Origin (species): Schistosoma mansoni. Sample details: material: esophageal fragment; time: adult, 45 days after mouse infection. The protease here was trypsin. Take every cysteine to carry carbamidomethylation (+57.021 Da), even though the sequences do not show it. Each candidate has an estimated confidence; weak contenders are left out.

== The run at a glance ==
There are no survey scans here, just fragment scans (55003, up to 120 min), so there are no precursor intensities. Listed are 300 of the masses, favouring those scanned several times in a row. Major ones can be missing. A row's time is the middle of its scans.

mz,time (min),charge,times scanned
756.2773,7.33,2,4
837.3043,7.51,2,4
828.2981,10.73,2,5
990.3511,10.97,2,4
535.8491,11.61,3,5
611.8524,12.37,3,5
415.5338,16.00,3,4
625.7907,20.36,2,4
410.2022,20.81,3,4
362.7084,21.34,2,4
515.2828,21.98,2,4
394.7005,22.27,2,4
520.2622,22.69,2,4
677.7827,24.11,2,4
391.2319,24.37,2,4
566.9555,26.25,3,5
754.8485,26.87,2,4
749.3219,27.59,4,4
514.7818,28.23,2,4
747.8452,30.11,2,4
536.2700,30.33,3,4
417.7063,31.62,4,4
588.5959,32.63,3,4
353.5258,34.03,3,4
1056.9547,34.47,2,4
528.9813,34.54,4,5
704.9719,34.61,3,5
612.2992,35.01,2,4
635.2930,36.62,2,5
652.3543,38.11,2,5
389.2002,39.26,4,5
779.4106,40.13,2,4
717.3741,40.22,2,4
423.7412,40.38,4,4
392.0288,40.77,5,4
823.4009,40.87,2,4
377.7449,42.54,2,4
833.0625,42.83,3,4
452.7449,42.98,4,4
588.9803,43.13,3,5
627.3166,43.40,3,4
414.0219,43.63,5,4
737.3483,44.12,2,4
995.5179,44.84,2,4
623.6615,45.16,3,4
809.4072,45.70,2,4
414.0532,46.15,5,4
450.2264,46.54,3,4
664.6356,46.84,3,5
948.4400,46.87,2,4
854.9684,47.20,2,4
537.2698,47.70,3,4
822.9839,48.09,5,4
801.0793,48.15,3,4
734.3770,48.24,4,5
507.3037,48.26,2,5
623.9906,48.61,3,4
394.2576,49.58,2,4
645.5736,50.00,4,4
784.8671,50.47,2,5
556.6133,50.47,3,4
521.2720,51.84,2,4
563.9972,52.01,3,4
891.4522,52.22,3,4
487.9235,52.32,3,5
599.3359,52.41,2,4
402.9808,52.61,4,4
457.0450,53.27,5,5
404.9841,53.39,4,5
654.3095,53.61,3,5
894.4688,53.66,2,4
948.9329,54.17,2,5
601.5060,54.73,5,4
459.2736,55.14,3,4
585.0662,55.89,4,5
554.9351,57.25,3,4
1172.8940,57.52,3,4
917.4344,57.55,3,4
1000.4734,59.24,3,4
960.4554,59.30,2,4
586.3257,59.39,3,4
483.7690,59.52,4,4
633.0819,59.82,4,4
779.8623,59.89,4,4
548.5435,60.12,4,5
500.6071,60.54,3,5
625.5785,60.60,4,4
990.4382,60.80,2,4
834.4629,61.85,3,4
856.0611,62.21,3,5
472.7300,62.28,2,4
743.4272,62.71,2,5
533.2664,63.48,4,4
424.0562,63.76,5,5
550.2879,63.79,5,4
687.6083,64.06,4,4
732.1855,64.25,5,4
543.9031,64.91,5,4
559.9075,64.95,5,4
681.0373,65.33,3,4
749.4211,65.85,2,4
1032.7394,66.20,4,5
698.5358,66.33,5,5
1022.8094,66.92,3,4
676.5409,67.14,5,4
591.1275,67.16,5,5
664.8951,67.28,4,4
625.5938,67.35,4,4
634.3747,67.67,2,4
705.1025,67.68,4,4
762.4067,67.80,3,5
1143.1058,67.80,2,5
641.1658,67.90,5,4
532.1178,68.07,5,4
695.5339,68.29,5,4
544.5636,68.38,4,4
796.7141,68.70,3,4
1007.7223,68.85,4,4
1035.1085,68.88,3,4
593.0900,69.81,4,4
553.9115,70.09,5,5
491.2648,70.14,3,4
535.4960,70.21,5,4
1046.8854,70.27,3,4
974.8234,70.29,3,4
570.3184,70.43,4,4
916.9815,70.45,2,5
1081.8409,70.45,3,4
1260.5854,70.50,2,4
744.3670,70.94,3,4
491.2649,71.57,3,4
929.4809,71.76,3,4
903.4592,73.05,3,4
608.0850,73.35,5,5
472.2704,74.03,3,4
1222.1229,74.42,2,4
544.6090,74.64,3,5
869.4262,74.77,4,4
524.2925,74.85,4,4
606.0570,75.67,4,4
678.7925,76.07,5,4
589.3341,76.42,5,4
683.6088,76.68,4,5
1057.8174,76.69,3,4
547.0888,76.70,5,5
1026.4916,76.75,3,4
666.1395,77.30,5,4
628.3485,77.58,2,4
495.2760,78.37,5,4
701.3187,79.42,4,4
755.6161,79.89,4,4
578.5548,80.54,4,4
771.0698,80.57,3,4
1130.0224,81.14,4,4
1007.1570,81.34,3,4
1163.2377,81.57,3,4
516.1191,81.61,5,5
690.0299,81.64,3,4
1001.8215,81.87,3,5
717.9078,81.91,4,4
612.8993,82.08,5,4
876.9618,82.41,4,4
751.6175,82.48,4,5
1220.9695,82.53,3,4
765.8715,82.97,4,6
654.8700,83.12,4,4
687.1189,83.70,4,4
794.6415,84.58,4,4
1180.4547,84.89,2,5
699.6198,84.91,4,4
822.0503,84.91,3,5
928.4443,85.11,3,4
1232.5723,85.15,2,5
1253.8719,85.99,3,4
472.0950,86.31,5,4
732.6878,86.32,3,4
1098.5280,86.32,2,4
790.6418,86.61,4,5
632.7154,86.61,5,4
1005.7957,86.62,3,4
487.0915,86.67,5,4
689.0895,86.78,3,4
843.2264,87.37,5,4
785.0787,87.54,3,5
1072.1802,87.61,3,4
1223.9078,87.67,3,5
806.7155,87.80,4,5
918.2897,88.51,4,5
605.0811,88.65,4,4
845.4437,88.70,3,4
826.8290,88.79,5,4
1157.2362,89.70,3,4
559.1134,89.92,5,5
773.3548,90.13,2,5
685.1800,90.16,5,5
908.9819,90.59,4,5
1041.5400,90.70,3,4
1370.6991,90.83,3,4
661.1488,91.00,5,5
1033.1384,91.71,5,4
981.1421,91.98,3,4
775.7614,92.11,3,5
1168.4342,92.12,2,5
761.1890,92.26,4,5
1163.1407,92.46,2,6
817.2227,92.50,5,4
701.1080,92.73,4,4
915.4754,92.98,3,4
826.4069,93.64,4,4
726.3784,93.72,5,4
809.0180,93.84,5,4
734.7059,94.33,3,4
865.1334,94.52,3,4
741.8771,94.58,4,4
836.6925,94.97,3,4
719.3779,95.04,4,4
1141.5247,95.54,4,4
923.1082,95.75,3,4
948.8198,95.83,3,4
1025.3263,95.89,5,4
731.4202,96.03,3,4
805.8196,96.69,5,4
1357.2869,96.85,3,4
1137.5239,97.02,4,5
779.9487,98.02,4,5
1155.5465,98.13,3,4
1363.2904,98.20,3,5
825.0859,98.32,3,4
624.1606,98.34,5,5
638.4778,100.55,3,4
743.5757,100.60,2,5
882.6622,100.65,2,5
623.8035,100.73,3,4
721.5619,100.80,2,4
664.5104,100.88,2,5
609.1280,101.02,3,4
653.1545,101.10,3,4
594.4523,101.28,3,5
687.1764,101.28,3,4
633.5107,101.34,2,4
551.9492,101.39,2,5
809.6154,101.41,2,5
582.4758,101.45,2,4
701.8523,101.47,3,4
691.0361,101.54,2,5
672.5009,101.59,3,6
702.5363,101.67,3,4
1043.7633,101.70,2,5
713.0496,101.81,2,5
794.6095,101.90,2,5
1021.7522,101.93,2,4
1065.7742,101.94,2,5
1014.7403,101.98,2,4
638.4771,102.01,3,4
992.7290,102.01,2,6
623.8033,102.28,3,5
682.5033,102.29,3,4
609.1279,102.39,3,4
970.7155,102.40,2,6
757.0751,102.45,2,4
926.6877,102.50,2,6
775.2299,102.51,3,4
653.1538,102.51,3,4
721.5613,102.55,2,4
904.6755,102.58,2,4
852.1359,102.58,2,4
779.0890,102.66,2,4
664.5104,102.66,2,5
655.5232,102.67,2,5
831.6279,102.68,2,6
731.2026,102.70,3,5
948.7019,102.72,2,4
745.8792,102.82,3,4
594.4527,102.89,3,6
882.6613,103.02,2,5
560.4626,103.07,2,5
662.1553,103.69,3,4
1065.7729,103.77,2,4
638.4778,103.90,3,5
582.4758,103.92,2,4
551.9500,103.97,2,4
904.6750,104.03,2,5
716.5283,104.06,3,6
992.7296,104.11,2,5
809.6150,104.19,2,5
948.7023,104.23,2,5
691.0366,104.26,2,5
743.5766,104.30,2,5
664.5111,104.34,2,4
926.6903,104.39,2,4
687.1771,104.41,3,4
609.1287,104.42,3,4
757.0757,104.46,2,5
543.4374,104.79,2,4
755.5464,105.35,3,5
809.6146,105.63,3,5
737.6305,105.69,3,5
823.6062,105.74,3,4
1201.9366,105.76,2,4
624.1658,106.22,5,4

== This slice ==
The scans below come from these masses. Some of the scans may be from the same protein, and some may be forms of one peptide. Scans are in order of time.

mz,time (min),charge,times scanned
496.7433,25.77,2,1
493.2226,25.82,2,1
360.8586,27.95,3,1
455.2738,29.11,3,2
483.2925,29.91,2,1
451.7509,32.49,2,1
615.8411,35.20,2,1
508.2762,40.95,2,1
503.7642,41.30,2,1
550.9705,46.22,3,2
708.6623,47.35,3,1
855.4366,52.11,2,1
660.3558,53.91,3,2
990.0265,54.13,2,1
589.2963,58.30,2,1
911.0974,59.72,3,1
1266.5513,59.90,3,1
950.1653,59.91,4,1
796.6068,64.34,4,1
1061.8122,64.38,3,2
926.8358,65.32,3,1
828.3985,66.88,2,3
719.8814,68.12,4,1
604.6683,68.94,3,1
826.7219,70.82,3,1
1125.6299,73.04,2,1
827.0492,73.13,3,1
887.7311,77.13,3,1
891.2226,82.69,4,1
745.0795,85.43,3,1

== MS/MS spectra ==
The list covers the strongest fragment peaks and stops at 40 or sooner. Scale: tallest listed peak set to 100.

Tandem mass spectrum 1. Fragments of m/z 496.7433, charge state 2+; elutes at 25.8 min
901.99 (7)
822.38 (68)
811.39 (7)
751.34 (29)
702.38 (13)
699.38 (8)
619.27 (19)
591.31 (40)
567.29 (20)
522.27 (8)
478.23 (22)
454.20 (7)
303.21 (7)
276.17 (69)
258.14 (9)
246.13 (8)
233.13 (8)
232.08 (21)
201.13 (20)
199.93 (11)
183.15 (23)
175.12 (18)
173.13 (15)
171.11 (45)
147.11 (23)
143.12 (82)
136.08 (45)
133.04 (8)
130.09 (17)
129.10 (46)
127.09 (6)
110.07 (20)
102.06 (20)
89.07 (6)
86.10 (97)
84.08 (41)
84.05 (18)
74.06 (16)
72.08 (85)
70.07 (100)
Fragment assignments: 175.12 -> y(1), 276.17 -> y(2), 478.23 -> y(4), 591.31 -> y(5), 751.34 -> y(6), 822.38 -> y(7), 171.11 -> b(2), 143.12 -> a(2), 232.08 -> int(AC), 72.08 -> imm V, 74.06 -> imm T, 86.10 -> imm L/I, 133.04 -> imm C(cam)
Peptide: AVACLSDTR (0.99)

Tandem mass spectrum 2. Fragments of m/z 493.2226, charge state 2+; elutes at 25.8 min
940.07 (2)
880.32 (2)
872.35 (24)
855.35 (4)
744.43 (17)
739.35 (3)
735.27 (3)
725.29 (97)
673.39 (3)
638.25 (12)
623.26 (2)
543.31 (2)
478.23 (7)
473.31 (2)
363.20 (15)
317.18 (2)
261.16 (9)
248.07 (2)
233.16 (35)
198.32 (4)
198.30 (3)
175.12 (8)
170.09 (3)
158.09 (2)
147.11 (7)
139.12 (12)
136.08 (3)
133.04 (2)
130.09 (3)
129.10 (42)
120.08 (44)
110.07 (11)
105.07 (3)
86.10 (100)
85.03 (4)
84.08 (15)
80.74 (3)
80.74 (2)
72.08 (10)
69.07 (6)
Fragment assignments: 175.12 -> y(1), 363.20 -> y(3), 478.23 -> y(4), 638.25 -> y(5), 725.29 -> y(6), 872.35 -> y(7), 261.16 -> b(2), 623.26 -> b(5), 158.09 -> y(1)-NH3, 233.16 -> a(2), 248.07 -> int(SC), 86.10 -> imm L/I, 120.08 -> imm F, 133.04 -> imm C(cam)
Peptide: IFSCDSTR (0.99)

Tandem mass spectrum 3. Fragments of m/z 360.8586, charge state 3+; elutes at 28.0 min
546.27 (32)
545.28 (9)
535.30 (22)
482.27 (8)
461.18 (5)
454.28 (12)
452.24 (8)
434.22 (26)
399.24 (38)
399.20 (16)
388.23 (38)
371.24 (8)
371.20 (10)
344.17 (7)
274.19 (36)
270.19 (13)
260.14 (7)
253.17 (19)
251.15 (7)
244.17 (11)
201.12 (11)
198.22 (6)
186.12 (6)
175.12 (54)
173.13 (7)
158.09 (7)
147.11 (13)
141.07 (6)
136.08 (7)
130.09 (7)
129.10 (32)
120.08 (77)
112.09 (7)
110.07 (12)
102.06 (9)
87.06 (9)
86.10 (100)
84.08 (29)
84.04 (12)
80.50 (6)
Fragment assignments: 175.12 -> y(1), 274.19 -> y(2), 388.23 -> y(3), 535.30 -> y(4), 270.19 -> b(2), 399.24 -> b(3), 546.27 -> b(4), 158.09 -> y(1)-NH3, 371.20 -> y(3)-NH3, 253.17 -> b(2)-NH3, 482.27 -> b(4)-CH4SO, 371.24 -> a(3), 84.04 -> imm E-H2O, 86.10 -> imm L/I, 87.06 -> imm N, 102.06 -> imm E, 112.09 -> imm R-NH3, 120.08 -> imm F
Peptide: IREM(+15.99)FNVR (0.99)

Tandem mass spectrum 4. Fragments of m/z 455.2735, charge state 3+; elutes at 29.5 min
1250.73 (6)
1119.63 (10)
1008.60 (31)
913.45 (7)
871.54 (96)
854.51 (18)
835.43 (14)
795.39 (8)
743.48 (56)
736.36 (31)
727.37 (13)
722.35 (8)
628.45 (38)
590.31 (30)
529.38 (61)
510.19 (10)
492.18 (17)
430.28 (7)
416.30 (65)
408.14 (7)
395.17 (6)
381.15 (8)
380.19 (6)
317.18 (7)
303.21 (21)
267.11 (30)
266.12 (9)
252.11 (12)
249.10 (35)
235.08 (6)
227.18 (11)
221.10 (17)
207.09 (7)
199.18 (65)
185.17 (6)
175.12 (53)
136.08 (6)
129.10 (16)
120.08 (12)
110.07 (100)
Fragment assignments: 175.12 -> y(1), 303.21 -> y(2), 416.30 -> y(3), 529.38 -> y(4), 628.45 -> y(5), 743.48 -> y(6), 871.54 -> y(7), 1008.60 -> y(8), 1250.73 -> y(10), 227.18 -> b(2), 736.36 -> b(6), 835.43 -> b(7), 854.51 -> y(7)-NH3, 1119.63 -> y(9)-H2O, 199.18 -> a(2), 249.10 -> int(EH-H2O), 266.12 -> int(HQ), 267.11 -> int(EH), 380.19 -> int(IEH), 381.15 -> int(HQD), 395.17 -> int(EHQ), 510.19 -> int(EHQD), 110.07 -> imm H
Peptide: LIEHQDVIIKR (0.99)
Likely interfering peptide: HNPTWHCVVGR, charge 3, m/z 454.89; its peaks: 252.11 -> b(2), 430.28 -> y(4), 590.31 -> y(5), 727.37 -> y(6), 913.45 -> y(7)

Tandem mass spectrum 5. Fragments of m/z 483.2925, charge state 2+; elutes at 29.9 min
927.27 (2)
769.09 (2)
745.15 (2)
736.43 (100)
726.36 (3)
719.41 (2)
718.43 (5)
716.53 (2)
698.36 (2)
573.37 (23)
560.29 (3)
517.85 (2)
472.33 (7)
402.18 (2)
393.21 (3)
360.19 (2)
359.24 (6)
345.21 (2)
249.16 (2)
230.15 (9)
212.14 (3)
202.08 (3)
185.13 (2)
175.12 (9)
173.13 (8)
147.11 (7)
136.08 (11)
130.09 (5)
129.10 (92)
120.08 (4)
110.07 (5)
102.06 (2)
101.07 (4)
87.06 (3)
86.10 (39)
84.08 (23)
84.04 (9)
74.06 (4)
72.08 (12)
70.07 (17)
Fragment assignments: 175.12 -> y(1), 359.24 -> y(3), 472.33 -> y(4), 573.37 -> y(5), 736.43 -> y(6), 230.15 -> b(2), 393.21 -> b(3), 718.43 -> y(6)-H2O, 719.41 -> y(6)-NH3, 212.14 -> b(2)-H2O, 74.06 -> a(1), 185.13 -> int(LA), 84.08 -> imm K-NH3, 86.10 -> imm L/I, 136.08 -> imm Y
Peptide: TKYTILAR (0.99)

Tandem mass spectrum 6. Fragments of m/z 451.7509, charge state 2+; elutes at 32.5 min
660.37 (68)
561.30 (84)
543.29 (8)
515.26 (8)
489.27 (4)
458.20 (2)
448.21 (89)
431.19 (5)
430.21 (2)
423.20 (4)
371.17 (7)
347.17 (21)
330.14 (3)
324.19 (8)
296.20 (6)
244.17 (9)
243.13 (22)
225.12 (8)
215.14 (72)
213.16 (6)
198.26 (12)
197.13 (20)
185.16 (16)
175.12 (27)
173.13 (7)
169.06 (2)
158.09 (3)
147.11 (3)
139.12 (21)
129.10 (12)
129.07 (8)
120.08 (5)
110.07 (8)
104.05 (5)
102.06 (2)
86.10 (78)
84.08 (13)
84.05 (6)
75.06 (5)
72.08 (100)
Fragment assignments: 175.12 -> y(1), 347.17 -> y(3), 448.21 -> y(4), 561.30 -> y(5), 660.37 -> y(6), 243.13 -> b(2), 158.09 -> y(1)-NH3, 330.14 -> y(3)-NH3, 430.21 -> y(4)-H2O, 431.19 -> y(4)-NH3, 543.29 -> y(5)-H2O, 225.12 -> b(2)-H2O, 324.19 -> b(3)-H2O, 102.06 -> a(1), 215.14 -> a(2), 185.16 -> int(IV-CO), 213.16 -> int(IV), 72.08 -> imm V, 84.05 -> imm E-H2O, 86.10 -> imm L/I
Peptide: EIVLTGDR (0.99)

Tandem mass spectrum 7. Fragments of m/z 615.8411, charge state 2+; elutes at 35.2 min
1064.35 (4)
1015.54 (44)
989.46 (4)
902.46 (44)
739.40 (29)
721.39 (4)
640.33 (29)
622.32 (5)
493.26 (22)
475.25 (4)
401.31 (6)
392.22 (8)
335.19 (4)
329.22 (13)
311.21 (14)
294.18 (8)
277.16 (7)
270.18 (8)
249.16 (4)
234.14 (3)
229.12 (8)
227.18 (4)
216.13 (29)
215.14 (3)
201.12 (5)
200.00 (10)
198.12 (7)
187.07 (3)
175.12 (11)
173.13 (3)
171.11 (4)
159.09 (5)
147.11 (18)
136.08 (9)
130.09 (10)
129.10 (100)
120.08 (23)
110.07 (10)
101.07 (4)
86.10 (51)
Fragment assignments: 147.11 -> y(1), 234.14 -> y(2), 335.19 -> y(3), 392.22 -> y(4), 493.26 -> y(5), 640.33 -> y(6), 739.40 -> y(7), 902.46 -> y(8), 1015.54 -> y(9), 216.13 -> b(2), 329.22 -> b(3), 129.10 -> y(1)-H2O, 130.09 -> y(1)-NH3, 622.32 -> y(6)-H2O, 198.12 -> b(2)-H2O, 311.21 -> b(3)-H2O, 475.25 -> b(4)-NH3, 721.39 -> b(6)-NH3, 249.16 -> int(LY-CO), 277.16 -> int(LY), 86.10 -> imm L/I, 120.08 -> imm F, 136.08 -> imm Y
Peptide: SKLYVFTGTSK (0.99)

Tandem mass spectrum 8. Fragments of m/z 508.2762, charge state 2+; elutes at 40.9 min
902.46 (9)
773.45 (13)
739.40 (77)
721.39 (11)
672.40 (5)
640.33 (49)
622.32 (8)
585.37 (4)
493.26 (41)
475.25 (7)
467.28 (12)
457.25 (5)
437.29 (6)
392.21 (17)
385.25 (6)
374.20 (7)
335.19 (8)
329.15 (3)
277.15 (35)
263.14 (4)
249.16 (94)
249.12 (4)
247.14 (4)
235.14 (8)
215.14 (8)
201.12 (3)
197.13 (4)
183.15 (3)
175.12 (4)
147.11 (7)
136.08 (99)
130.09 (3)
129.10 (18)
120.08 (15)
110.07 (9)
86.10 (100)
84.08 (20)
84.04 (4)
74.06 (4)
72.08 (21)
Compared with scan 7, the neutral mass is about 215.13 Da lighter. Recurring here: scan 7's y(1), y(3), y(4), y(5), y(6), y(7) and y(8).
Fragment assignments: 147.11 -> y(1), 335.19 -> y(3), 392.21 -> y(4), 493.26 -> y(5), 640.33 -> y(6), 739.40 -> y(7), 902.46 -> y(8), 277.15 -> b(2), 129.10 -> y(1)-H2O, 130.09 -> y(1)-NH3, 374.20 -> y(4)-H2O, 475.25 -> y(5)-H2O, 622.32 -> y(6)-H2O, 721.39 -> y(7)-H2O, 249.16 -> a(2), 235.14 -> int(YV-CO), 247.14 -> int(VF), 249.12 -> int(FT), 263.14 -> int(YV), 72.08 -> imm V, 74.06 -> imm T, 84.08 -> imm K-NH3, 86.10 -> imm L/I, 120.08 -> imm F, 136.08 -> imm Y
Peptide: LYVFTGTSK (0.99)

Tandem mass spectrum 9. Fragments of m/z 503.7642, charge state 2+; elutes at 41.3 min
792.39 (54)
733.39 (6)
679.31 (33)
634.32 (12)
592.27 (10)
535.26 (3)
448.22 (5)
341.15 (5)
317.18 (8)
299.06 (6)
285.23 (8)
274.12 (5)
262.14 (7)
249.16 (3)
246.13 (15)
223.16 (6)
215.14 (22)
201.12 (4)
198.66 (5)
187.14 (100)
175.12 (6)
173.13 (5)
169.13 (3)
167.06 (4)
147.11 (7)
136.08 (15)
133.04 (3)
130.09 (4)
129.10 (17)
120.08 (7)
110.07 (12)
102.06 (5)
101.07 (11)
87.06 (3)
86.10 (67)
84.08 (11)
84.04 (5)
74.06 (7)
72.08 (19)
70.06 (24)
Fragment assignments: 147.11 -> y(1), 262.14 -> y(2), 448.22 -> y(3), 535.26 -> y(4), 592.27 -> y(5), 679.31 -> y(6), 792.39 -> y(7), 215.14 -> b(2), 129.10 -> y(1)-H2O, 130.09 -> y(1)-NH3, 74.06 -> a(1), 187.14 -> a(2), 173.13 -> int(IS-CO), 201.12 -> int(IS), 274.12 -> int(SW), 84.08 -> imm K-NH3, 86.10 -> imm L/I
Peptide: TIISGSWDK (0.99)

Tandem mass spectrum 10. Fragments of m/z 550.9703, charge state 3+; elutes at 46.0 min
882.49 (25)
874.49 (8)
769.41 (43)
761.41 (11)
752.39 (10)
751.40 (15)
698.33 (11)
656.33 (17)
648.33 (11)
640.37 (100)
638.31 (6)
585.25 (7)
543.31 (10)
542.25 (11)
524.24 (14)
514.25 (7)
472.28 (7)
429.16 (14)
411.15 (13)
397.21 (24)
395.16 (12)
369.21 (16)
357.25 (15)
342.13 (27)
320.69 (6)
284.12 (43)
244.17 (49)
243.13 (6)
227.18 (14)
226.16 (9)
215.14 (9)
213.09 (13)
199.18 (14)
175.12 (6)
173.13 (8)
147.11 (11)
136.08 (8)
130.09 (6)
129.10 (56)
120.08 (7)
Fragment assignments: 147.11 -> y(1), 244.17 -> y(2), 357.25 -> y(3), 472.28 -> y(4), 543.31 -> y(5), 640.37 -> y(6), 320.69 -> y(6)^2, 656.33 -> b(6), 769.41 -> b(7), 882.49 -> b(8), 129.10 -> y(1)-H2O, 130.09 -> y(1)-NH3, 226.16 -> y(2)-H2O, 638.31 -> b(6)-H2O, 751.40 -> b(7)-H2O, 199.18 -> int(IL-CO), 213.09 -> int(PD), 215.14 -> int(LE-CO), 227.18 -> int(IL), 243.13 -> int(LE), 284.12 -> int(PAD), 342.13 -> int(PDE), 397.21 -> int(PADL), 429.16 -> int(PDES), 542.25 -> int(PDESI)
Peptide: VKPDESILEPADLPK (0.99)

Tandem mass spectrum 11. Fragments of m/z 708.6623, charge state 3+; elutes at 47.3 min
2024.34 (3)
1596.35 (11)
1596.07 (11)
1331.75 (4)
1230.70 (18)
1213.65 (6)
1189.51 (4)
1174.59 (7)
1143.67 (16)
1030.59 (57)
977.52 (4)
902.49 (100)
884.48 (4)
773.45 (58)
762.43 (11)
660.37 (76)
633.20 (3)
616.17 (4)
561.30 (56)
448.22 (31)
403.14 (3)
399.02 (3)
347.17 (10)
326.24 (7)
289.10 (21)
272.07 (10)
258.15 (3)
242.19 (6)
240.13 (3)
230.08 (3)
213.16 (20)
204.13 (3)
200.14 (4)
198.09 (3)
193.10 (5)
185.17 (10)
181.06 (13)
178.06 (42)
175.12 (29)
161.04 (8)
Relative to scan 6, the neutral mass is about 1221.48 Da heavier. Shared peaks include that scan's y(1), y(3), y(4), y(5) and y(6).
Fragment assignments: 175.12 -> y(1), 347.17 -> y(3), 448.22 -> y(4), 561.30 -> y(5), 660.37 -> y(6), 773.45 -> y(7), 902.49 -> y(8), 1030.59 -> y(9), 1143.67 -> y(10), 1230.70 -> y(11), 1331.75 -> y(12), 289.10 -> b(2), 403.14 -> b(3), 633.20 -> b(5), 884.48 -> y(8)-H2O, 272.07 -> b(2)-NH3, 616.17 -> b(5)-NH3, 185.17 -> int(IV-CO), 213.16 -> int(IV), 230.08 -> int(ND), 240.13 -> int(KE-H2O), 242.19 -> int(LK), 258.15 -> int(KE), 326.24 -> int(IVL)
Peptide: CQNDDCTSLKEIVLTGDR (0.99)

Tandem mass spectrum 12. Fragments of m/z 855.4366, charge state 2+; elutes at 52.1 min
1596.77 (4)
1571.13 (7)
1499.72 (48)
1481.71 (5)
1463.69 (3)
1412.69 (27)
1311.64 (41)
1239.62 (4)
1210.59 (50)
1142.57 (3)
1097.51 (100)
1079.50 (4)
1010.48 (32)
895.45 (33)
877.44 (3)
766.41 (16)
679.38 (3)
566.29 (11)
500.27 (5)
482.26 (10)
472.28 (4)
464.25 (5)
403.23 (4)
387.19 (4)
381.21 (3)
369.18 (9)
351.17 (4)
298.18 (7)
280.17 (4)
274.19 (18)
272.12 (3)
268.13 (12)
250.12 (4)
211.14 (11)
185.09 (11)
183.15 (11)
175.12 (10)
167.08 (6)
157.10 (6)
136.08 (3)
Fragment assignments: 175.12 -> y(1), 274.19 -> y(2), 403.23 -> y(3), 566.29 -> y(4), 679.38 -> y(5), 766.41 -> y(6), 895.45 -> y(7), 1010.48 -> y(8), 1097.51 -> y(9), 1210.59 -> y(10), 1311.64 -> y(11), 1412.69 -> y(12), 1499.72 -> y(13), 1596.77 -> y(14), 211.14 -> b(2), 298.18 -> b(3), 500.27 -> b(5), 877.44 -> y(7)-H2O, 1079.50 -> y(9)-H2O, 1481.71 -> y(13)-H2O, 280.17 -> b(3)-H2O, 381.21 -> b(4)-H2O, 482.26 -> b(5)-H2O, 183.15 -> a(2), 472.28 -> a(5), 157.10 -> int(PS-CO), 167.08 -> int(PS-H2O), 185.09 -> int(PS), 387.19 -> int(PSTT), 136.08 -> imm Y
Peptide: LPSTTLSDESIYEVR (0.99)

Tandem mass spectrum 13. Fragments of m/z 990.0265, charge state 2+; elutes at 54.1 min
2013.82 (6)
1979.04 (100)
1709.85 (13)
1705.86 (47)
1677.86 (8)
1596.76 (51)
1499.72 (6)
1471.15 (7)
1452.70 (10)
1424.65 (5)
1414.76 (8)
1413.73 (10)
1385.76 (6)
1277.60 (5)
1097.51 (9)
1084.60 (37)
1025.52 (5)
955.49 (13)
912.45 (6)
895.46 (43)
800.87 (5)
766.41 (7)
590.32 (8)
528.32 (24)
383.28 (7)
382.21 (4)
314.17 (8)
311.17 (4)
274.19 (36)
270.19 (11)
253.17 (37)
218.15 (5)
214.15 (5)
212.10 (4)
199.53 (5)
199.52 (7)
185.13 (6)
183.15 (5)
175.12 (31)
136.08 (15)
Compared with scan 12, this peptide measures about 269.18 Da heavier. The peaks in common include scan 12's y(1), y(2), y(6), y(7), y(9), y(13) and y(14).
Fragment assignments: 175.12 -> y(1), 274.19 -> y(2), 766.41 -> y(6), 895.46 -> y(7), 1097.51 -> y(9), 1499.72 -> y(13), 1596.76 -> y(14), 1709.85 -> y(15), 270.19 -> b(2), 383.28 -> b(3), 1084.60 -> b(10), 1705.86 -> b(15), 253.17 -> b(2)-NH3, 1677.86 -> a(15), 1979.04 -> precursor, 136.08 -> imm Y
Peptide: LRLPSTTLSDESIYEVR (0.99)
Likely interfering peptide: ALEIYIHDLGPDDPNVAK, charge 2, m/z 990.51; its peaks: 185.13 -> b(2), 218.15 -> y(2), 314.17 -> b(3), 528.32 -> y(5), 590.32 -> b(5), 912.45 -> y(9), 955.49 -> b(8), 1277.60 -> y(12), 1452.70 -> b(13)

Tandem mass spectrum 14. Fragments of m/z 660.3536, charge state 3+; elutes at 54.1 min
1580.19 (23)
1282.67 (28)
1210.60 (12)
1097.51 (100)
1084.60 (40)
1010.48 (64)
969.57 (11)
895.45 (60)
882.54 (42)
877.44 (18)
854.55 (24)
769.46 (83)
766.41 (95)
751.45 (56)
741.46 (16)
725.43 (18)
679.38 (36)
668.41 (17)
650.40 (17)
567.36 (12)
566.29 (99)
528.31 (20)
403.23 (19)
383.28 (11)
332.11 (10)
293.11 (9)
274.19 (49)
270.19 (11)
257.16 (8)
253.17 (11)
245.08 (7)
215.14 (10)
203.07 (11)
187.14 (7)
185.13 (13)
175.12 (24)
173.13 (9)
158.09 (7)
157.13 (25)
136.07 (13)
The same neutral mass as scan 13, in a different charge state and at about the same time. Recurring here: scan 13's b(2), b(3), b(10), y(1), y(2), y(6), y(7) and y(9).
Fragment assignments: 175.12 -> y(1), 274.19 -> y(2), 403.23 -> y(3), 566.29 -> y(4), 679.38 -> y(5), 766.41 -> y(6), 895.45 -> y(7), 1010.48 -> y(8), 1097.51 -> y(9), 1210.60 -> y(10), 270.19 -> b(2), 383.28 -> b(3), 567.36 -> b(5), 668.41 -> b(6), 769.46 -> b(7), 882.54 -> b(8), 969.57 -> b(9), 1084.60 -> b(10), 158.09 -> y(1)-NH3, 257.16 -> y(2)-NH3, 877.44 -> y(7)-H2O, 253.17 -> b(2)-NH3, 650.40 -> b(6)-H2O, 751.45 -> b(7)-H2O, 1282.67 -> b(12)-H2O, 741.46 -> a(7), 854.55 -> a(8), 187.14 -> int(TL-CO), 203.07 -> int(SD), 215.14 -> int(TL), 245.08 -> int(DE), 293.11 -> int(YE), 332.11 -> int(SDE), 136.07 -> imm Y
Peptide: LRLPSTTLSDESIYEVR (0.99)

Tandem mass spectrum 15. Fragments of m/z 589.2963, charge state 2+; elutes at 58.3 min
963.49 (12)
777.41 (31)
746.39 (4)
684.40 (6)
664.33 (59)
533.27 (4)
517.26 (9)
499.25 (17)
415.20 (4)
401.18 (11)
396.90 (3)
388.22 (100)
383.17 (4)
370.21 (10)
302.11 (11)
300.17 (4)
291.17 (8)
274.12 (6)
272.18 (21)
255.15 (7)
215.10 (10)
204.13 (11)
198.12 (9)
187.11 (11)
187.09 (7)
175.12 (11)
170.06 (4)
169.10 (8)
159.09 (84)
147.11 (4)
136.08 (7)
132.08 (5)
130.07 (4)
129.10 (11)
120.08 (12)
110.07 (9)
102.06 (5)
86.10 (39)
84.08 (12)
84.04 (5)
Fragment assignments: 147.11 -> y(1), 204.13 -> y(2), 291.17 -> y(3), 388.22 -> y(4), 517.26 -> y(5), 664.33 -> y(6), 777.41 -> y(7), 963.49 -> y(8), 215.10 -> b(2), 401.18 -> b(3), 129.10 -> y(1)-H2O, 370.21 -> y(4)-H2O, 499.25 -> y(5)-H2O, 383.17 -> b(3)-H2O, 187.11 -> a(2), 272.18 -> int(WI-CO), 274.12 -> int(DW-CO), 300.17 -> int(WI), 302.11 -> int(DW), 415.20 -> int(DWI), 84.04 -> imm E-H2O, 84.08 -> imm K-NH3, 86.10 -> imm L/I, 102.06 -> imm E, 120.08 -> imm F, 159.09 -> imm W
Peptide: VDWIFEPSGK (0.99)

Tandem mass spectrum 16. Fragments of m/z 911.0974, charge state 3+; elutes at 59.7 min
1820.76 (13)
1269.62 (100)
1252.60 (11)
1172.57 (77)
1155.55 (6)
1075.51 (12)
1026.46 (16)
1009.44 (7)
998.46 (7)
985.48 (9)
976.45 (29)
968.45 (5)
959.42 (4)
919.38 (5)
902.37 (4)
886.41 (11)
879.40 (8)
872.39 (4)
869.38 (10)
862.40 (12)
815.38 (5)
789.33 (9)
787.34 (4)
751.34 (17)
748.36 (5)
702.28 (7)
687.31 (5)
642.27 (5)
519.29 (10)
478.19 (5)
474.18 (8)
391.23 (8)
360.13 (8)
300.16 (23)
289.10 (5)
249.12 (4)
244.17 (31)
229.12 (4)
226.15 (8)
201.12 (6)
Fragment assignments: 244.17 -> y(2), 391.23 -> y(3), 519.29 -> y(4), 748.36 -> y(6), 862.40 -> y(7), 976.45 -> y(8), 1075.51 -> y(9), 1172.57 -> y(10), 1269.62 -> y(11), 300.16 -> b(3), 687.31 -> b(6), 815.38 -> b(7), 886.41 -> b(8), 985.48 -> b(9), 226.15 -> y(2)-H2O, 959.42 -> y(8)-NH3, 1155.55 -> y(10)-NH3, 1252.60 -> y(11)-NH3, 869.38 -> b(8)-NH3, 968.45 -> b(9)-NH3, 201.12 -> int(LD-CO), 229.12 -> int(LD), 249.12 -> int(FT), 289.10 -> int(CQ), 360.13 -> int(CQA), 474.18 -> int(NCQA), 478.19 -> int(FTDN)
Peptide: ALDLNCQAVFTDNPPVNNNDQFPK (0.99)

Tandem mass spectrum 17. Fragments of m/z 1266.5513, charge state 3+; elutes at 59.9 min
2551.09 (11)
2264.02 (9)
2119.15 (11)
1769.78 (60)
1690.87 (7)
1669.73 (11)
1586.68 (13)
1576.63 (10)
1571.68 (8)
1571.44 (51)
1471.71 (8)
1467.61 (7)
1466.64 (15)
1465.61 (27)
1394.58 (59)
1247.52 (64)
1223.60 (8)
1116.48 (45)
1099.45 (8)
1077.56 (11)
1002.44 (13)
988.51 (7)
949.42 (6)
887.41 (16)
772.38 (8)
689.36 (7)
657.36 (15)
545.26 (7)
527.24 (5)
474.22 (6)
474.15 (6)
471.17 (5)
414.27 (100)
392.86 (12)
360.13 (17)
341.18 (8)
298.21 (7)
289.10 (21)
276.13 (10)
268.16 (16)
Fragment assignments: 414.27 -> y(4), 657.36 -> y(6), 772.38 -> y(7), 887.41 -> y(8), 1002.44 -> y(9), 1116.48 -> y(10), 1247.52 -> y(11), 1394.58 -> y(12), 1465.61 -> y(13), 298.21 -> b(3), 1769.78 -> b(16), 2551.09 -> b(22), 1099.45 -> y(10)-NH3, 1576.63 -> y(14)-NH3, 268.16 -> int(PVA), 276.13 -> int(FQ), 289.10 -> int(QC), 360.13 -> int(CQA)
Peptide: IAISSDAYTFRDDNAEFQCQAFMNDDDNEPVAK (0.90)

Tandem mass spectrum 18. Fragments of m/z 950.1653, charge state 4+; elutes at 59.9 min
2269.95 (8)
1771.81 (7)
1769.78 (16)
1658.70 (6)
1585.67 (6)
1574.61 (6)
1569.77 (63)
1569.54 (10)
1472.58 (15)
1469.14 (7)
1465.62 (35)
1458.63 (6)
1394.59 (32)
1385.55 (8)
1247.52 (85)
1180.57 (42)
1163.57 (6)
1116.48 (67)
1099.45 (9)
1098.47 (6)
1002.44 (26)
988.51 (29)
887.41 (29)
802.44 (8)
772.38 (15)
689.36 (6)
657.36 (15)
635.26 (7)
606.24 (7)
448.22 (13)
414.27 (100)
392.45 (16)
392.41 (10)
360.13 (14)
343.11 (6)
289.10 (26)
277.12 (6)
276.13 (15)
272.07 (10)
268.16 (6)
Same neutral mass as scan 17, at another charge and at about the same time. Shared peaks include that scan's y(6), y(7), y(8), y(9), y(10), y(11), y(12) and y(13).
Fragment assignments: 414.27 -> y(4), 657.36 -> y(6), 772.38 -> y(7), 887.41 -> y(8), 1002.44 -> y(9), 1116.48 -> y(10), 1247.52 -> y(11), 1394.59 -> y(12), 1465.62 -> y(13), 1769.78 -> b(16), 1098.47 -> y(10)-H2O, 1099.45 -> y(10)-NH3, 268.16 -> int(PVA), 276.13 -> int(FQ), 277.12 -> int(EF), 289.10 -> int(QC), 360.13 -> int(CQA)
Peptide: IAISSDAYTFRDDNAEFQCQAFMNDDDNEPVAK (0.90)

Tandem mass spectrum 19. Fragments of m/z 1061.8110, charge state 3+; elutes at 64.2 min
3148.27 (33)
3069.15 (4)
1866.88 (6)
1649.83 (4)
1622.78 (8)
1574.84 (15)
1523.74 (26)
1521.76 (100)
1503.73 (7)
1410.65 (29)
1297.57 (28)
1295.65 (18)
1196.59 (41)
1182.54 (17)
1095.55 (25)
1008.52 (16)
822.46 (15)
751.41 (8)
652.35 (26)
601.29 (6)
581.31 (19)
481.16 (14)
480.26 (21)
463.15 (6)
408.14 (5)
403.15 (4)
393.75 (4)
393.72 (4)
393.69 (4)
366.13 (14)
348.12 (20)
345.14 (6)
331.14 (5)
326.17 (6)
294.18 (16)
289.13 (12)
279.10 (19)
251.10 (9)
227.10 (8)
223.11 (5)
Fragment assignments: 294.18 -> y(2), 480.26 -> y(3), 581.31 -> y(4), 652.35 -> y(5), 751.41 -> y(6), 822.46 -> y(7), 1008.52 -> y(9), 1095.55 -> y(10), 1196.59 -> y(11), 1295.65 -> y(12), 1521.76 -> y(14), 1649.83 -> y(15), 366.13 -> b(3), 481.16 -> b(4), 1503.73 -> y(14)-H2O, 348.12 -> b(3)-H2O, 463.15 -> b(4)-H2O, 223.11 -> int(SY-CO), 227.10 -> int(PE), 251.10 -> int(SY), 279.10 -> int(YD), 289.13 -> int(CK), 326.17 -> int(PEV), 331.14 -> int(LGC), 345.14 -> int(TQD), 408.14 -> int(DYE)
Peptide: DSYDSTQDYELGCKPEVTSGEAVATWFK (0.98)

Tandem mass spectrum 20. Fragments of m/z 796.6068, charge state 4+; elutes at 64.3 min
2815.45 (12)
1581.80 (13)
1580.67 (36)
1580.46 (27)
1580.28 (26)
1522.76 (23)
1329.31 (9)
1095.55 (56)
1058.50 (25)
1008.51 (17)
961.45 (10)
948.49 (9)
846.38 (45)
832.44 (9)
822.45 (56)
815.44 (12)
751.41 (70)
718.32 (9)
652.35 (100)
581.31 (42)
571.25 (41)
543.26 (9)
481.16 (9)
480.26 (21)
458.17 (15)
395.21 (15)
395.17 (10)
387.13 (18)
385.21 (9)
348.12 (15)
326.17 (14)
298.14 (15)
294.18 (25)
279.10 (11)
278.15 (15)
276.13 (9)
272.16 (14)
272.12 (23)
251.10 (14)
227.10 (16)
The same neutral mass as scan 19, in a different charge state and at about the same time. Recurring here: that scan's y(2), y(3), y(4), y(5), y(6), y(7), y(9) and y(10).
Fragment assignments: 294.18 -> y(2), 480.26 -> y(3), 581.31 -> y(4), 652.35 -> y(5), 751.41 -> y(6), 822.45 -> y(7), 1008.51 -> y(9), 1095.55 -> y(10), 481.16 -> b(4), 348.12 -> b(3)-H2O, 227.10 -> int(PE), 251.10 -> int(SY), 272.16 -> int(VAT), 279.10 -> int(YD), 326.17 -> int(PEV)
Peptide: DSYDSTQDYELGCKPEVTSGEAVATWFK (0.90)

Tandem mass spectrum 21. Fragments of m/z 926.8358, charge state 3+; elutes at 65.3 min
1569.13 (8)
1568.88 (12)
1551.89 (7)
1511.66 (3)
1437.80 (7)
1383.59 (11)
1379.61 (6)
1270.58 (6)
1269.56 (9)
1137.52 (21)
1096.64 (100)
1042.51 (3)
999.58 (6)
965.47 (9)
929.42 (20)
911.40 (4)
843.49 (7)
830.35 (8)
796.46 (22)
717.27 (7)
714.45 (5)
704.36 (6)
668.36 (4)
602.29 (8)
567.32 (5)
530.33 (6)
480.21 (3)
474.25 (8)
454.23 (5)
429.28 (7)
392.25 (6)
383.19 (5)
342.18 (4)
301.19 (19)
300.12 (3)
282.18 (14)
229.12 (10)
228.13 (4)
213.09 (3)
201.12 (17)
Fragment assignments: 301.19 -> y(3), 429.28 -> y(4), 530.33 -> y(5), 714.45 -> y(7), 843.49 -> y(8), 999.58 -> y(10), 1096.64 -> y(11), 1437.80 -> y(14), 201.12 -> b(2), 282.18 -> b(3)-H2O, 213.09 -> int(PD), 228.13 -> int(LN), 229.12 -> int(DL), 300.12 -> int(PDS), 342.18 -> int(LNN), 383.19 -> int(PGVE), 454.23 -> int(PGVEA), 567.32 -> int(PGVEAL)
Peptide: VTVPDSSGTGDLVLNNLPGVEALTKPGK (0.90)

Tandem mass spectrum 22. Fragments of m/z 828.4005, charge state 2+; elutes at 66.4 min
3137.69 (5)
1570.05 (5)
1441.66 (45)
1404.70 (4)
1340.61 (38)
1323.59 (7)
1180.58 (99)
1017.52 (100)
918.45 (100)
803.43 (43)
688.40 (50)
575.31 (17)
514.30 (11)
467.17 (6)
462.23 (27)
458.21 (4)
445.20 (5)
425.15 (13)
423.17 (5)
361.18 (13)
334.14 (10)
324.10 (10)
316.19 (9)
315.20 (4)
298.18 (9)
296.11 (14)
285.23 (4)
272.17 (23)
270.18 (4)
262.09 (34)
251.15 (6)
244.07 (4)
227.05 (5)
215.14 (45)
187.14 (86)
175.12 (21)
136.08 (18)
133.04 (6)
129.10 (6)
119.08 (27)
Fragment assignments: 175.12 -> y(1), 361.18 -> y(3), 462.23 -> y(4), 575.31 -> y(5), 688.40 -> y(6), 803.43 -> y(7), 918.45 -> y(8), 1017.52 -> y(9), 1180.58 -> y(10), 1340.61 -> y(11), 1441.66 -> y(12), 215.14 -> b(2), 316.19 -> b(3), 445.20 -> y(4)-NH3, 1323.59 -> y(11)-NH3, 298.18 -> b(3)-H2O, 458.21 -> b(4)-H2O, 187.14 -> a(2), 244.07 -> int(TC-H2O), 262.09 -> int(TC), 296.11 -> int(CY-CO), 324.10 -> int(CY), 423.17 -> int(CYV), 425.15 -> int(TCY), 133.04 -> imm C(cam), 136.08 -> imm Y
Peptide: TLTCYVDDLITGER (0.99)

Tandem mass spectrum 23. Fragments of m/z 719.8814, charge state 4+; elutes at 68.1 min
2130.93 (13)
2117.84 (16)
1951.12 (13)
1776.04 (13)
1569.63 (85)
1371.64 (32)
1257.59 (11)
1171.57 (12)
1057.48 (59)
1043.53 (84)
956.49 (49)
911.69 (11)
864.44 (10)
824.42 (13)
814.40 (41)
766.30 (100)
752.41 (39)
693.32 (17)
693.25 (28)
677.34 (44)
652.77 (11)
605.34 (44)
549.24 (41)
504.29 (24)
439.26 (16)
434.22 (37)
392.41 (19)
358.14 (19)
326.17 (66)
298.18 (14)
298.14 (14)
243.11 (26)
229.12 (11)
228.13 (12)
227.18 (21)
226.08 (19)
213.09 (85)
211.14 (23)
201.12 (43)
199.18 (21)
Fragment assignments: 434.22 -> y(3), 549.24 -> y(4), 677.34 -> y(5), 814.40 -> y(6), 1057.48 -> y(8), 1257.59 -> y(10), 1371.64 -> y(11), 824.42 -> b(8)-NH3, 298.18 -> int(SLP), 326.17 -> int(LPD), 358.14 -> int(NQD), 439.26 -> int(LPDI)
Peptide: GLNQDISLPDIILLNSLNEHKDCVR (0.90)

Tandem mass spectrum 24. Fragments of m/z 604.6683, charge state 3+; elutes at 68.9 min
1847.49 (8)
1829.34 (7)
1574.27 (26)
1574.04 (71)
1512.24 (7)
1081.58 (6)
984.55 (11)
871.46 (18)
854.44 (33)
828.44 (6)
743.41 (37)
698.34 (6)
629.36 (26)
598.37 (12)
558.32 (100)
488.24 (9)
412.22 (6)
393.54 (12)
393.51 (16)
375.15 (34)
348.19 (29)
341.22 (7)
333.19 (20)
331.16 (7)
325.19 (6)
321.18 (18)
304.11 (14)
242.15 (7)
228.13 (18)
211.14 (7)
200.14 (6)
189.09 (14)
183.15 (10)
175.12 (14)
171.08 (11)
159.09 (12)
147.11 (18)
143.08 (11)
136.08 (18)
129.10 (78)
Fragment assignments: 147.11 -> y(1), 348.19 -> y(3), 558.32 -> y(5), 629.36 -> y(6), 743.41 -> y(7), 871.46 -> y(8), 984.55 -> y(9), 189.09 -> b(2), 304.11 -> b(3), 375.15 -> b(4), 488.24 -> b(5), 828.44 -> b(8), 331.16 -> y(3)-NH3, 854.44 -> y(8)-NH3, 171.08 -> b(2)-H2O, 698.34 -> b(7)-NH3, 183.15 -> int(PI-CO), 200.14 -> int(LN-CO), 211.14 -> int(PI), 228.13 -> int(LN), 242.15 -> int(LQ), 325.19 -> int(PIN), 341.22 -> int(ILN), 412.22 -> int(PINS)
Peptide: STDAILNILQNAPINSK (0.99)

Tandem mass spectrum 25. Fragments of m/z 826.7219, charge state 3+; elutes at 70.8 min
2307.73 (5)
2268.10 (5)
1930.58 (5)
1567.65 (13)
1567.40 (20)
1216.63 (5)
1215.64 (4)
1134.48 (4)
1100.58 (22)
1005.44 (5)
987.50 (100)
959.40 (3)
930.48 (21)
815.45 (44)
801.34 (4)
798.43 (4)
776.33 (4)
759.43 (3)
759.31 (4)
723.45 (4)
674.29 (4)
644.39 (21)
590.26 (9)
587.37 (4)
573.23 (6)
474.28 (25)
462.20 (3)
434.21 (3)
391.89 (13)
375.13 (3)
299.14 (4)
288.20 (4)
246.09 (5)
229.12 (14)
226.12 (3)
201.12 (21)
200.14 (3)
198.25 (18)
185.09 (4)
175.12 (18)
Fragment assignments: 175.12 -> y(1), 288.20 -> y(2), 474.28 -> y(3), 587.37 -> y(4), 644.39 -> y(5), 815.45 -> y(7), 930.48 -> y(8), 987.50 -> y(9), 1100.58 -> y(10), 229.12 -> b(2), 798.43 -> y(7)-NH3, 801.34 -> b(7)-NH3, 201.12 -> a(2), 185.09 -> int(PS), 246.09 -> int(MN), 299.14 -> int(PSN), 375.13 -> int(EMN), 462.20 -> int(PSNY), 590.26 -> int(PSNYQ), 776.33 -> int(PSNYQW)
Peptide: VEPSNYQWEMNLGDGNGIWIR (0.99)

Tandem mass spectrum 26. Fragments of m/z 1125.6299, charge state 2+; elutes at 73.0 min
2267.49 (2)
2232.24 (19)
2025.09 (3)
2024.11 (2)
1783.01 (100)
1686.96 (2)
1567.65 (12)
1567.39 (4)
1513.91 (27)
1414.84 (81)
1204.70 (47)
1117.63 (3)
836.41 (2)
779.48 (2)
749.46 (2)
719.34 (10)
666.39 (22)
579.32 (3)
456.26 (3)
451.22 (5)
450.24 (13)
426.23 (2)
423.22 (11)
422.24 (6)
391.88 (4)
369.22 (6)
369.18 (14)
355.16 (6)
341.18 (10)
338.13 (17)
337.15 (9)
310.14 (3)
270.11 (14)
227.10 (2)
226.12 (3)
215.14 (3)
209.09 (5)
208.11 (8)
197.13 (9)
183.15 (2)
Fragment assignments: 369.22 -> y(3), 456.26 -> y(4), 666.39 -> y(6), 779.48 -> y(7), 1204.70 -> y(11), 1414.84 -> y(13), 1513.91 -> y(14), 1783.01 -> y(17), 226.12 -> b(2), 355.16 -> b(3), 836.41 -> b(8), 208.11 -> b(2)-H2O, 209.09 -> b(2)-NH3, 337.15 -> b(3)-H2O, 338.13 -> b(3)-NH3, 450.24 -> b(4)-H2O, 451.22 -> b(4)-NH3, 719.34 -> b(7)-H2O, 197.13 -> int(VP), 227.10 -> int(PE), 270.11 -> int(PGD), 369.18 -> int(PGDV), 426.23 -> int(IPSQ), 579.32 -> int(PGDVPI)
Peptide: QPEIPGDVPIPSQLLPISPPR (0.99)

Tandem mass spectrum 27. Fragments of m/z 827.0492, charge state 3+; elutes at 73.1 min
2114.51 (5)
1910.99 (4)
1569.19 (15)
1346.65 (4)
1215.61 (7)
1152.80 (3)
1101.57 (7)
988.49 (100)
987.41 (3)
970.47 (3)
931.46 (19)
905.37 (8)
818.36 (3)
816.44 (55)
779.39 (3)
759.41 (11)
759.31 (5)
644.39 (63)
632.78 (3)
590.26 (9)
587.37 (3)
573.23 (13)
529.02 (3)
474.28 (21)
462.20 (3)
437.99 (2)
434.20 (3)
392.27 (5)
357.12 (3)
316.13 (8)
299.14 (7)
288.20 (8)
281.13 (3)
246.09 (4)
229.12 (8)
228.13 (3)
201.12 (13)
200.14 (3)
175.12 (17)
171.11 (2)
Compared with scan 25, this peptide measures about 0.98 Da heavier. Shared peaks include scan 25's b(2), y(1), y(2), y(3), y(4) and y(5). Shifted by that mass: scan 25's y(7) to 816.44, y(8) to 931.46, y(9) to 988.49, y(10) to 1101.57.
Fragment assignments: 175.12 -> y(1), 288.20 -> y(2), 474.28 -> y(3), 587.37 -> y(4), 644.39 -> y(5), 759.41 -> y(6), 816.44 -> y(7), 931.46 -> y(8), 988.49 -> y(9), 1101.57 -> y(10), 1215.61 -> y(11), 1346.65 -> y(12), 229.12 -> b(2), 818.36 -> b(7), 970.47 -> y(9)-H2O, 987.41 -> b(8)-NH3, 201.12 -> a(2), 171.11 -> int(LG), 200.14 -> int(NL-CO), 228.13 -> int(NL), 246.09 -> int(MN), 281.13 -> int(PSN-H2O), 299.14 -> int(PSN), 316.13 -> int(WE), 462.20 -> int(PSNY), 590.26 -> int(PSNYQ)
Peptide: VEPSNYQWEMNLGDGN(+0.98)GIWIR (0.99)

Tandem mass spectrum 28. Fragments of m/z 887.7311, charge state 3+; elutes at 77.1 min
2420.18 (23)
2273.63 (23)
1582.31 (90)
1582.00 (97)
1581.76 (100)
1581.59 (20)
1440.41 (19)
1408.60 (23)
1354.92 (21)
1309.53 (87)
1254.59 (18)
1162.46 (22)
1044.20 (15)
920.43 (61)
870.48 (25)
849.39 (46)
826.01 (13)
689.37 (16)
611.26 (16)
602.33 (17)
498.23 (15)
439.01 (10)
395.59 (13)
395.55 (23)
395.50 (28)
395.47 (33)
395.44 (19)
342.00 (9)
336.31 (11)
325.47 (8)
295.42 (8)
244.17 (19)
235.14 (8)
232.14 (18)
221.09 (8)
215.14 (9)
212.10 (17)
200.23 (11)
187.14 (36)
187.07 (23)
Fragment assignments: 244.17 -> y(2), 602.33 -> y(5), 689.37 -> y(6), 849.39 -> y(7), 920.43 -> y(8), 1162.46 -> b(10), 1309.53 -> b(11), 1408.60 -> b(12)
Peptide: CIGEFYGHTN(-17.03)FVYGLACSPNFPK (0.35)

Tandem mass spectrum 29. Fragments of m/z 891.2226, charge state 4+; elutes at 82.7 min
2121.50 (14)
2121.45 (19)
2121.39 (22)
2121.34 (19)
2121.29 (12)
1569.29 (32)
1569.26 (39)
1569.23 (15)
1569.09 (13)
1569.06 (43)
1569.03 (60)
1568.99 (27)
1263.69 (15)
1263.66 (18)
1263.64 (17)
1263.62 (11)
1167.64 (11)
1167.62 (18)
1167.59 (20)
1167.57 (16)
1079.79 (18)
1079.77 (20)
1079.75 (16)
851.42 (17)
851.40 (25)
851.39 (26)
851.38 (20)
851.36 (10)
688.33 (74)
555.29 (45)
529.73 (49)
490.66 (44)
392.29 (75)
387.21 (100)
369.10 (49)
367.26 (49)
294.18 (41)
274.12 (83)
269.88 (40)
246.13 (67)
Fragment assignments: 294.18 -> y(2), 688.33 -> y(6), 851.39 -> y(7), 274.12 -> b(2), 387.21 -> b(3), 246.13 -> a(2)
Peptide: CIIVVSVPIPVDIELRDDLPPIQEYGSSYFK (0.60)

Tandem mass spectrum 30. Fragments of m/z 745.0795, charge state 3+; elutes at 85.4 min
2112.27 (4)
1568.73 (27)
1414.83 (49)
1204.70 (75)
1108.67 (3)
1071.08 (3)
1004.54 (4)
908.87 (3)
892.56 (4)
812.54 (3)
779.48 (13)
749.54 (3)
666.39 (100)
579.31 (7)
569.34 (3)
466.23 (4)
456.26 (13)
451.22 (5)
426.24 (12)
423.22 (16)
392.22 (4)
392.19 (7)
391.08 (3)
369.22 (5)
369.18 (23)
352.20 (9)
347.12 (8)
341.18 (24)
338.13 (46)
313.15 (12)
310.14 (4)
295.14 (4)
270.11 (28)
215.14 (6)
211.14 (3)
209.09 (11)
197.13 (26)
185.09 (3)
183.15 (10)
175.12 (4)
Against scan 26, the neutral mass is about 17.03 Da lighter. Shared peaks include scan 26's y(3), y(4), y(6), y(7), y(11) and y(13). Moved by the same mass: that scan's b(2) to 209.09, b(3) to 338.13.
Fragment assignments: 175.12 -> y(1), 369.22 -> y(3), 456.26 -> y(4), 569.34 -> y(5), 666.39 -> y(6), 779.48 -> y(7), 892.56 -> y(8), 1204.70 -> y(11), 1414.83 -> y(13), 209.09 -> b(2), 338.13 -> b(3), 451.22 -> b(4), 352.20 -> y(3)-NH3, 310.14 -> a(3), 423.22 -> a(4), 183.15 -> int(IP-CO), 185.09 -> int(PS), 197.13 -> int(VP), 211.14 -> int(IP), 270.11 -> int(PGD), 295.14 -> int(PSQ-H2O), 313.15 -> int(PSQ), 369.18 -> int(PGDV), 426.24 -> int(IPSQ), 466.23 -> int(PGDVP), 579.31 -> int(PGDVPI)
Peptide: (-17.03)-QPEIPGDVPIPSQLLPISPPR (0.99)

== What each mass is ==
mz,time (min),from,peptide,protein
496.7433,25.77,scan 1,AVACLSDTR,Putative phospholipase A-2-activating protein (A0A3Q0KCV0)
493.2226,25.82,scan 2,IFSCDSTR,Putative phospholipase A-2-activating protein (A0A3Q0KCV0)
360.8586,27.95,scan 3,IREM(+15.99)FNVR,Basement membrane-specific heparan sulfate proteoglycan core protein (A0A5K4F322)
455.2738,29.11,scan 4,LIEHQDVIIKR,Basement membrane-specific heparan sulfate proteoglycan core protein (A0A5K4F322)
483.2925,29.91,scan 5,TKYTILAR,Basement membrane-specific heparan sulfate proteoglycan core protein (A0A5K4F322)
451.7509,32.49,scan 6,EIVLTGDR,Basement membrane-specific heparan sulfate proteoglycan core protein (A0A5K4F322)
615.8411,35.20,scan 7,SKLYVFTGTSK,Basement membrane-specific heparan sulfate proteoglycan core protein (A0A5K4F322)
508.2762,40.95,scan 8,LYVFTGTSK,Basement membrane-specific heparan sulfate proteoglycan core protein (A0A5K4F322)
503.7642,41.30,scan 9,TIISGSWDK,Putative phospholipase A-2-activating protein (A0A3Q0KCV0)
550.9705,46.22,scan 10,VKPDESILEPADLPK,Basement membrane-specific heparan sulfate proteoglycan core protein (A0A5K4F322)
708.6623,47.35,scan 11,CQNDDCTSLKEIVLTGDR,Basement membrane-specific heparan sulfate proteoglycan core protein (A0A5K4F322)
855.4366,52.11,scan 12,LPSTTLSDESIYEVR,Basement membrane-specific heparan sulfate proteoglycan core protein (A0A5K4F322)
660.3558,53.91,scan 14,LRLPSTTLSDESIYEVR,Basement membrane-specific heparan sulfate proteoglycan core protein (A0A5K4F322)
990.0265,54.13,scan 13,LRLPSTTLSDESIYEVR,Basement membrane-specific heparan sulfate proteoglycan core protein (A0A5K4F322)
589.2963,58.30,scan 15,VDWIFEPSGK,Basement membrane-specific heparan sulfate proteoglycan core protein (A0A5K4F322)
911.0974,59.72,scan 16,ALDLNCQAVFTDNPPVNNNDQFPK,Basement membrane-specific heparan sulfate proteoglycan core protein (A0A5K4F322)
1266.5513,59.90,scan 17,IAISSDAYTFRDDNAEFQCQAFMNDDDNEPVAK,Basement membrane-specific heparan sulfate proteoglycan core protein (A0A5K4F322)
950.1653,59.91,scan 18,IAISSDAYTFRDDNAEFQCQAFMNDDDNEPVAK,Basement membrane-specific heparan sulfate proteoglycan core protein (A0A5K4F322)
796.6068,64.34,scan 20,DSYDSTQDYELGCKPEVTSGEAVATWFK,Basement membrane-specific heparan sulfate proteoglycan core protein (A0A5K4F322)
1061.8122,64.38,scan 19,DSYDSTQDYELGCKPEVTSGEAVATWFK,Basement membrane-specific heparan sulfate proteoglycan core protein (A0A5K4F322)
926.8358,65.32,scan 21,VTVPDSSGTGDLVLNNLPGVEALTKPGK,Putative phospholipase A-2-activating protein (A0A3Q0KCV0)
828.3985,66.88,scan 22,TLTCYVDDLITGER,Basement membrane-specific heparan sulfate proteoglycan core protein (A0A5K4F322)
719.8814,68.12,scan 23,GLNQDISLPDIILLNSLNEHKDCVR,Putative phospholipase A-2-activating protein (A0A3Q0KCV0)
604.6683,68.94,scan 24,STDAILNILQNAPINSK,Actin-related protein 2/3 complex subunit 5 (G4V6Z7)
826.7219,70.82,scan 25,VEPSNYQWEMNLGDGNGIWIR,Basement membrane-specific heparan sulfate proteoglycan core protein (A0A5K4F322)
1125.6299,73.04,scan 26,QPEIPGDVPIPSQLLPISPPR,Basement membrane-specific heparan sulfate proteoglycan core protein (A0A5K4F322)
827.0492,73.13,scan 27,VEPSNYQWEMNLGDGN(+0.98)GIWIR,Basement membrane-specific heparan sulfate proteoglycan core protein (A0A5K4F322)
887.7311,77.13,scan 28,CIGEFYGHTN(-17.03)FVYGLACSPNFPK (only a guess),"Putative phospholipase A-2-activating protein (A0A3Q0KCV0), if the peptide is right"
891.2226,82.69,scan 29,CIIVVSVPIPVDIELRDDLPPIQEYGSSYFK (uncertain),"Basement membrane-specific heparan sulfate proteoglycan core protein (A0A5K4F322), if the peptide is right"
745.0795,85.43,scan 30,(-17.03)-QPEIPGDVPIPSQLLPISPPR,Basement membrane-specific heparan sulfate proteoglycan core protein (A0A5K4F322)

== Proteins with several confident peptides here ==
- Scans 1, 2, 9, 21 and 23: 5 peptides of Putative phospholipase A-2-activating protein (A0A3Q0KCV0). These scans cover residues 20-28, 117-125, 182-206, 319-326 and 345-372 of its 873 residues. Scan 28 may belong here too.
- Scans 3, 4, 5, 6, 7, 8, 10, 11, 12, 13, 14, 15, 16, 17, 18, 19, 20, 22, 25, 26, 27 and 30: 17 peptides of Basement membrane-specific heparan sulfate proteoglycan core protein (A0A5K4F322). These scans cover residues 6334-6341, 6345-6368, 6375-6395, 6409-6441, 6449-6456, 6464-6509, 6533-6549, 6583-6643, 6674-6684 and 6719-6728 of its 6807 residues. Scan 29 may belong here too.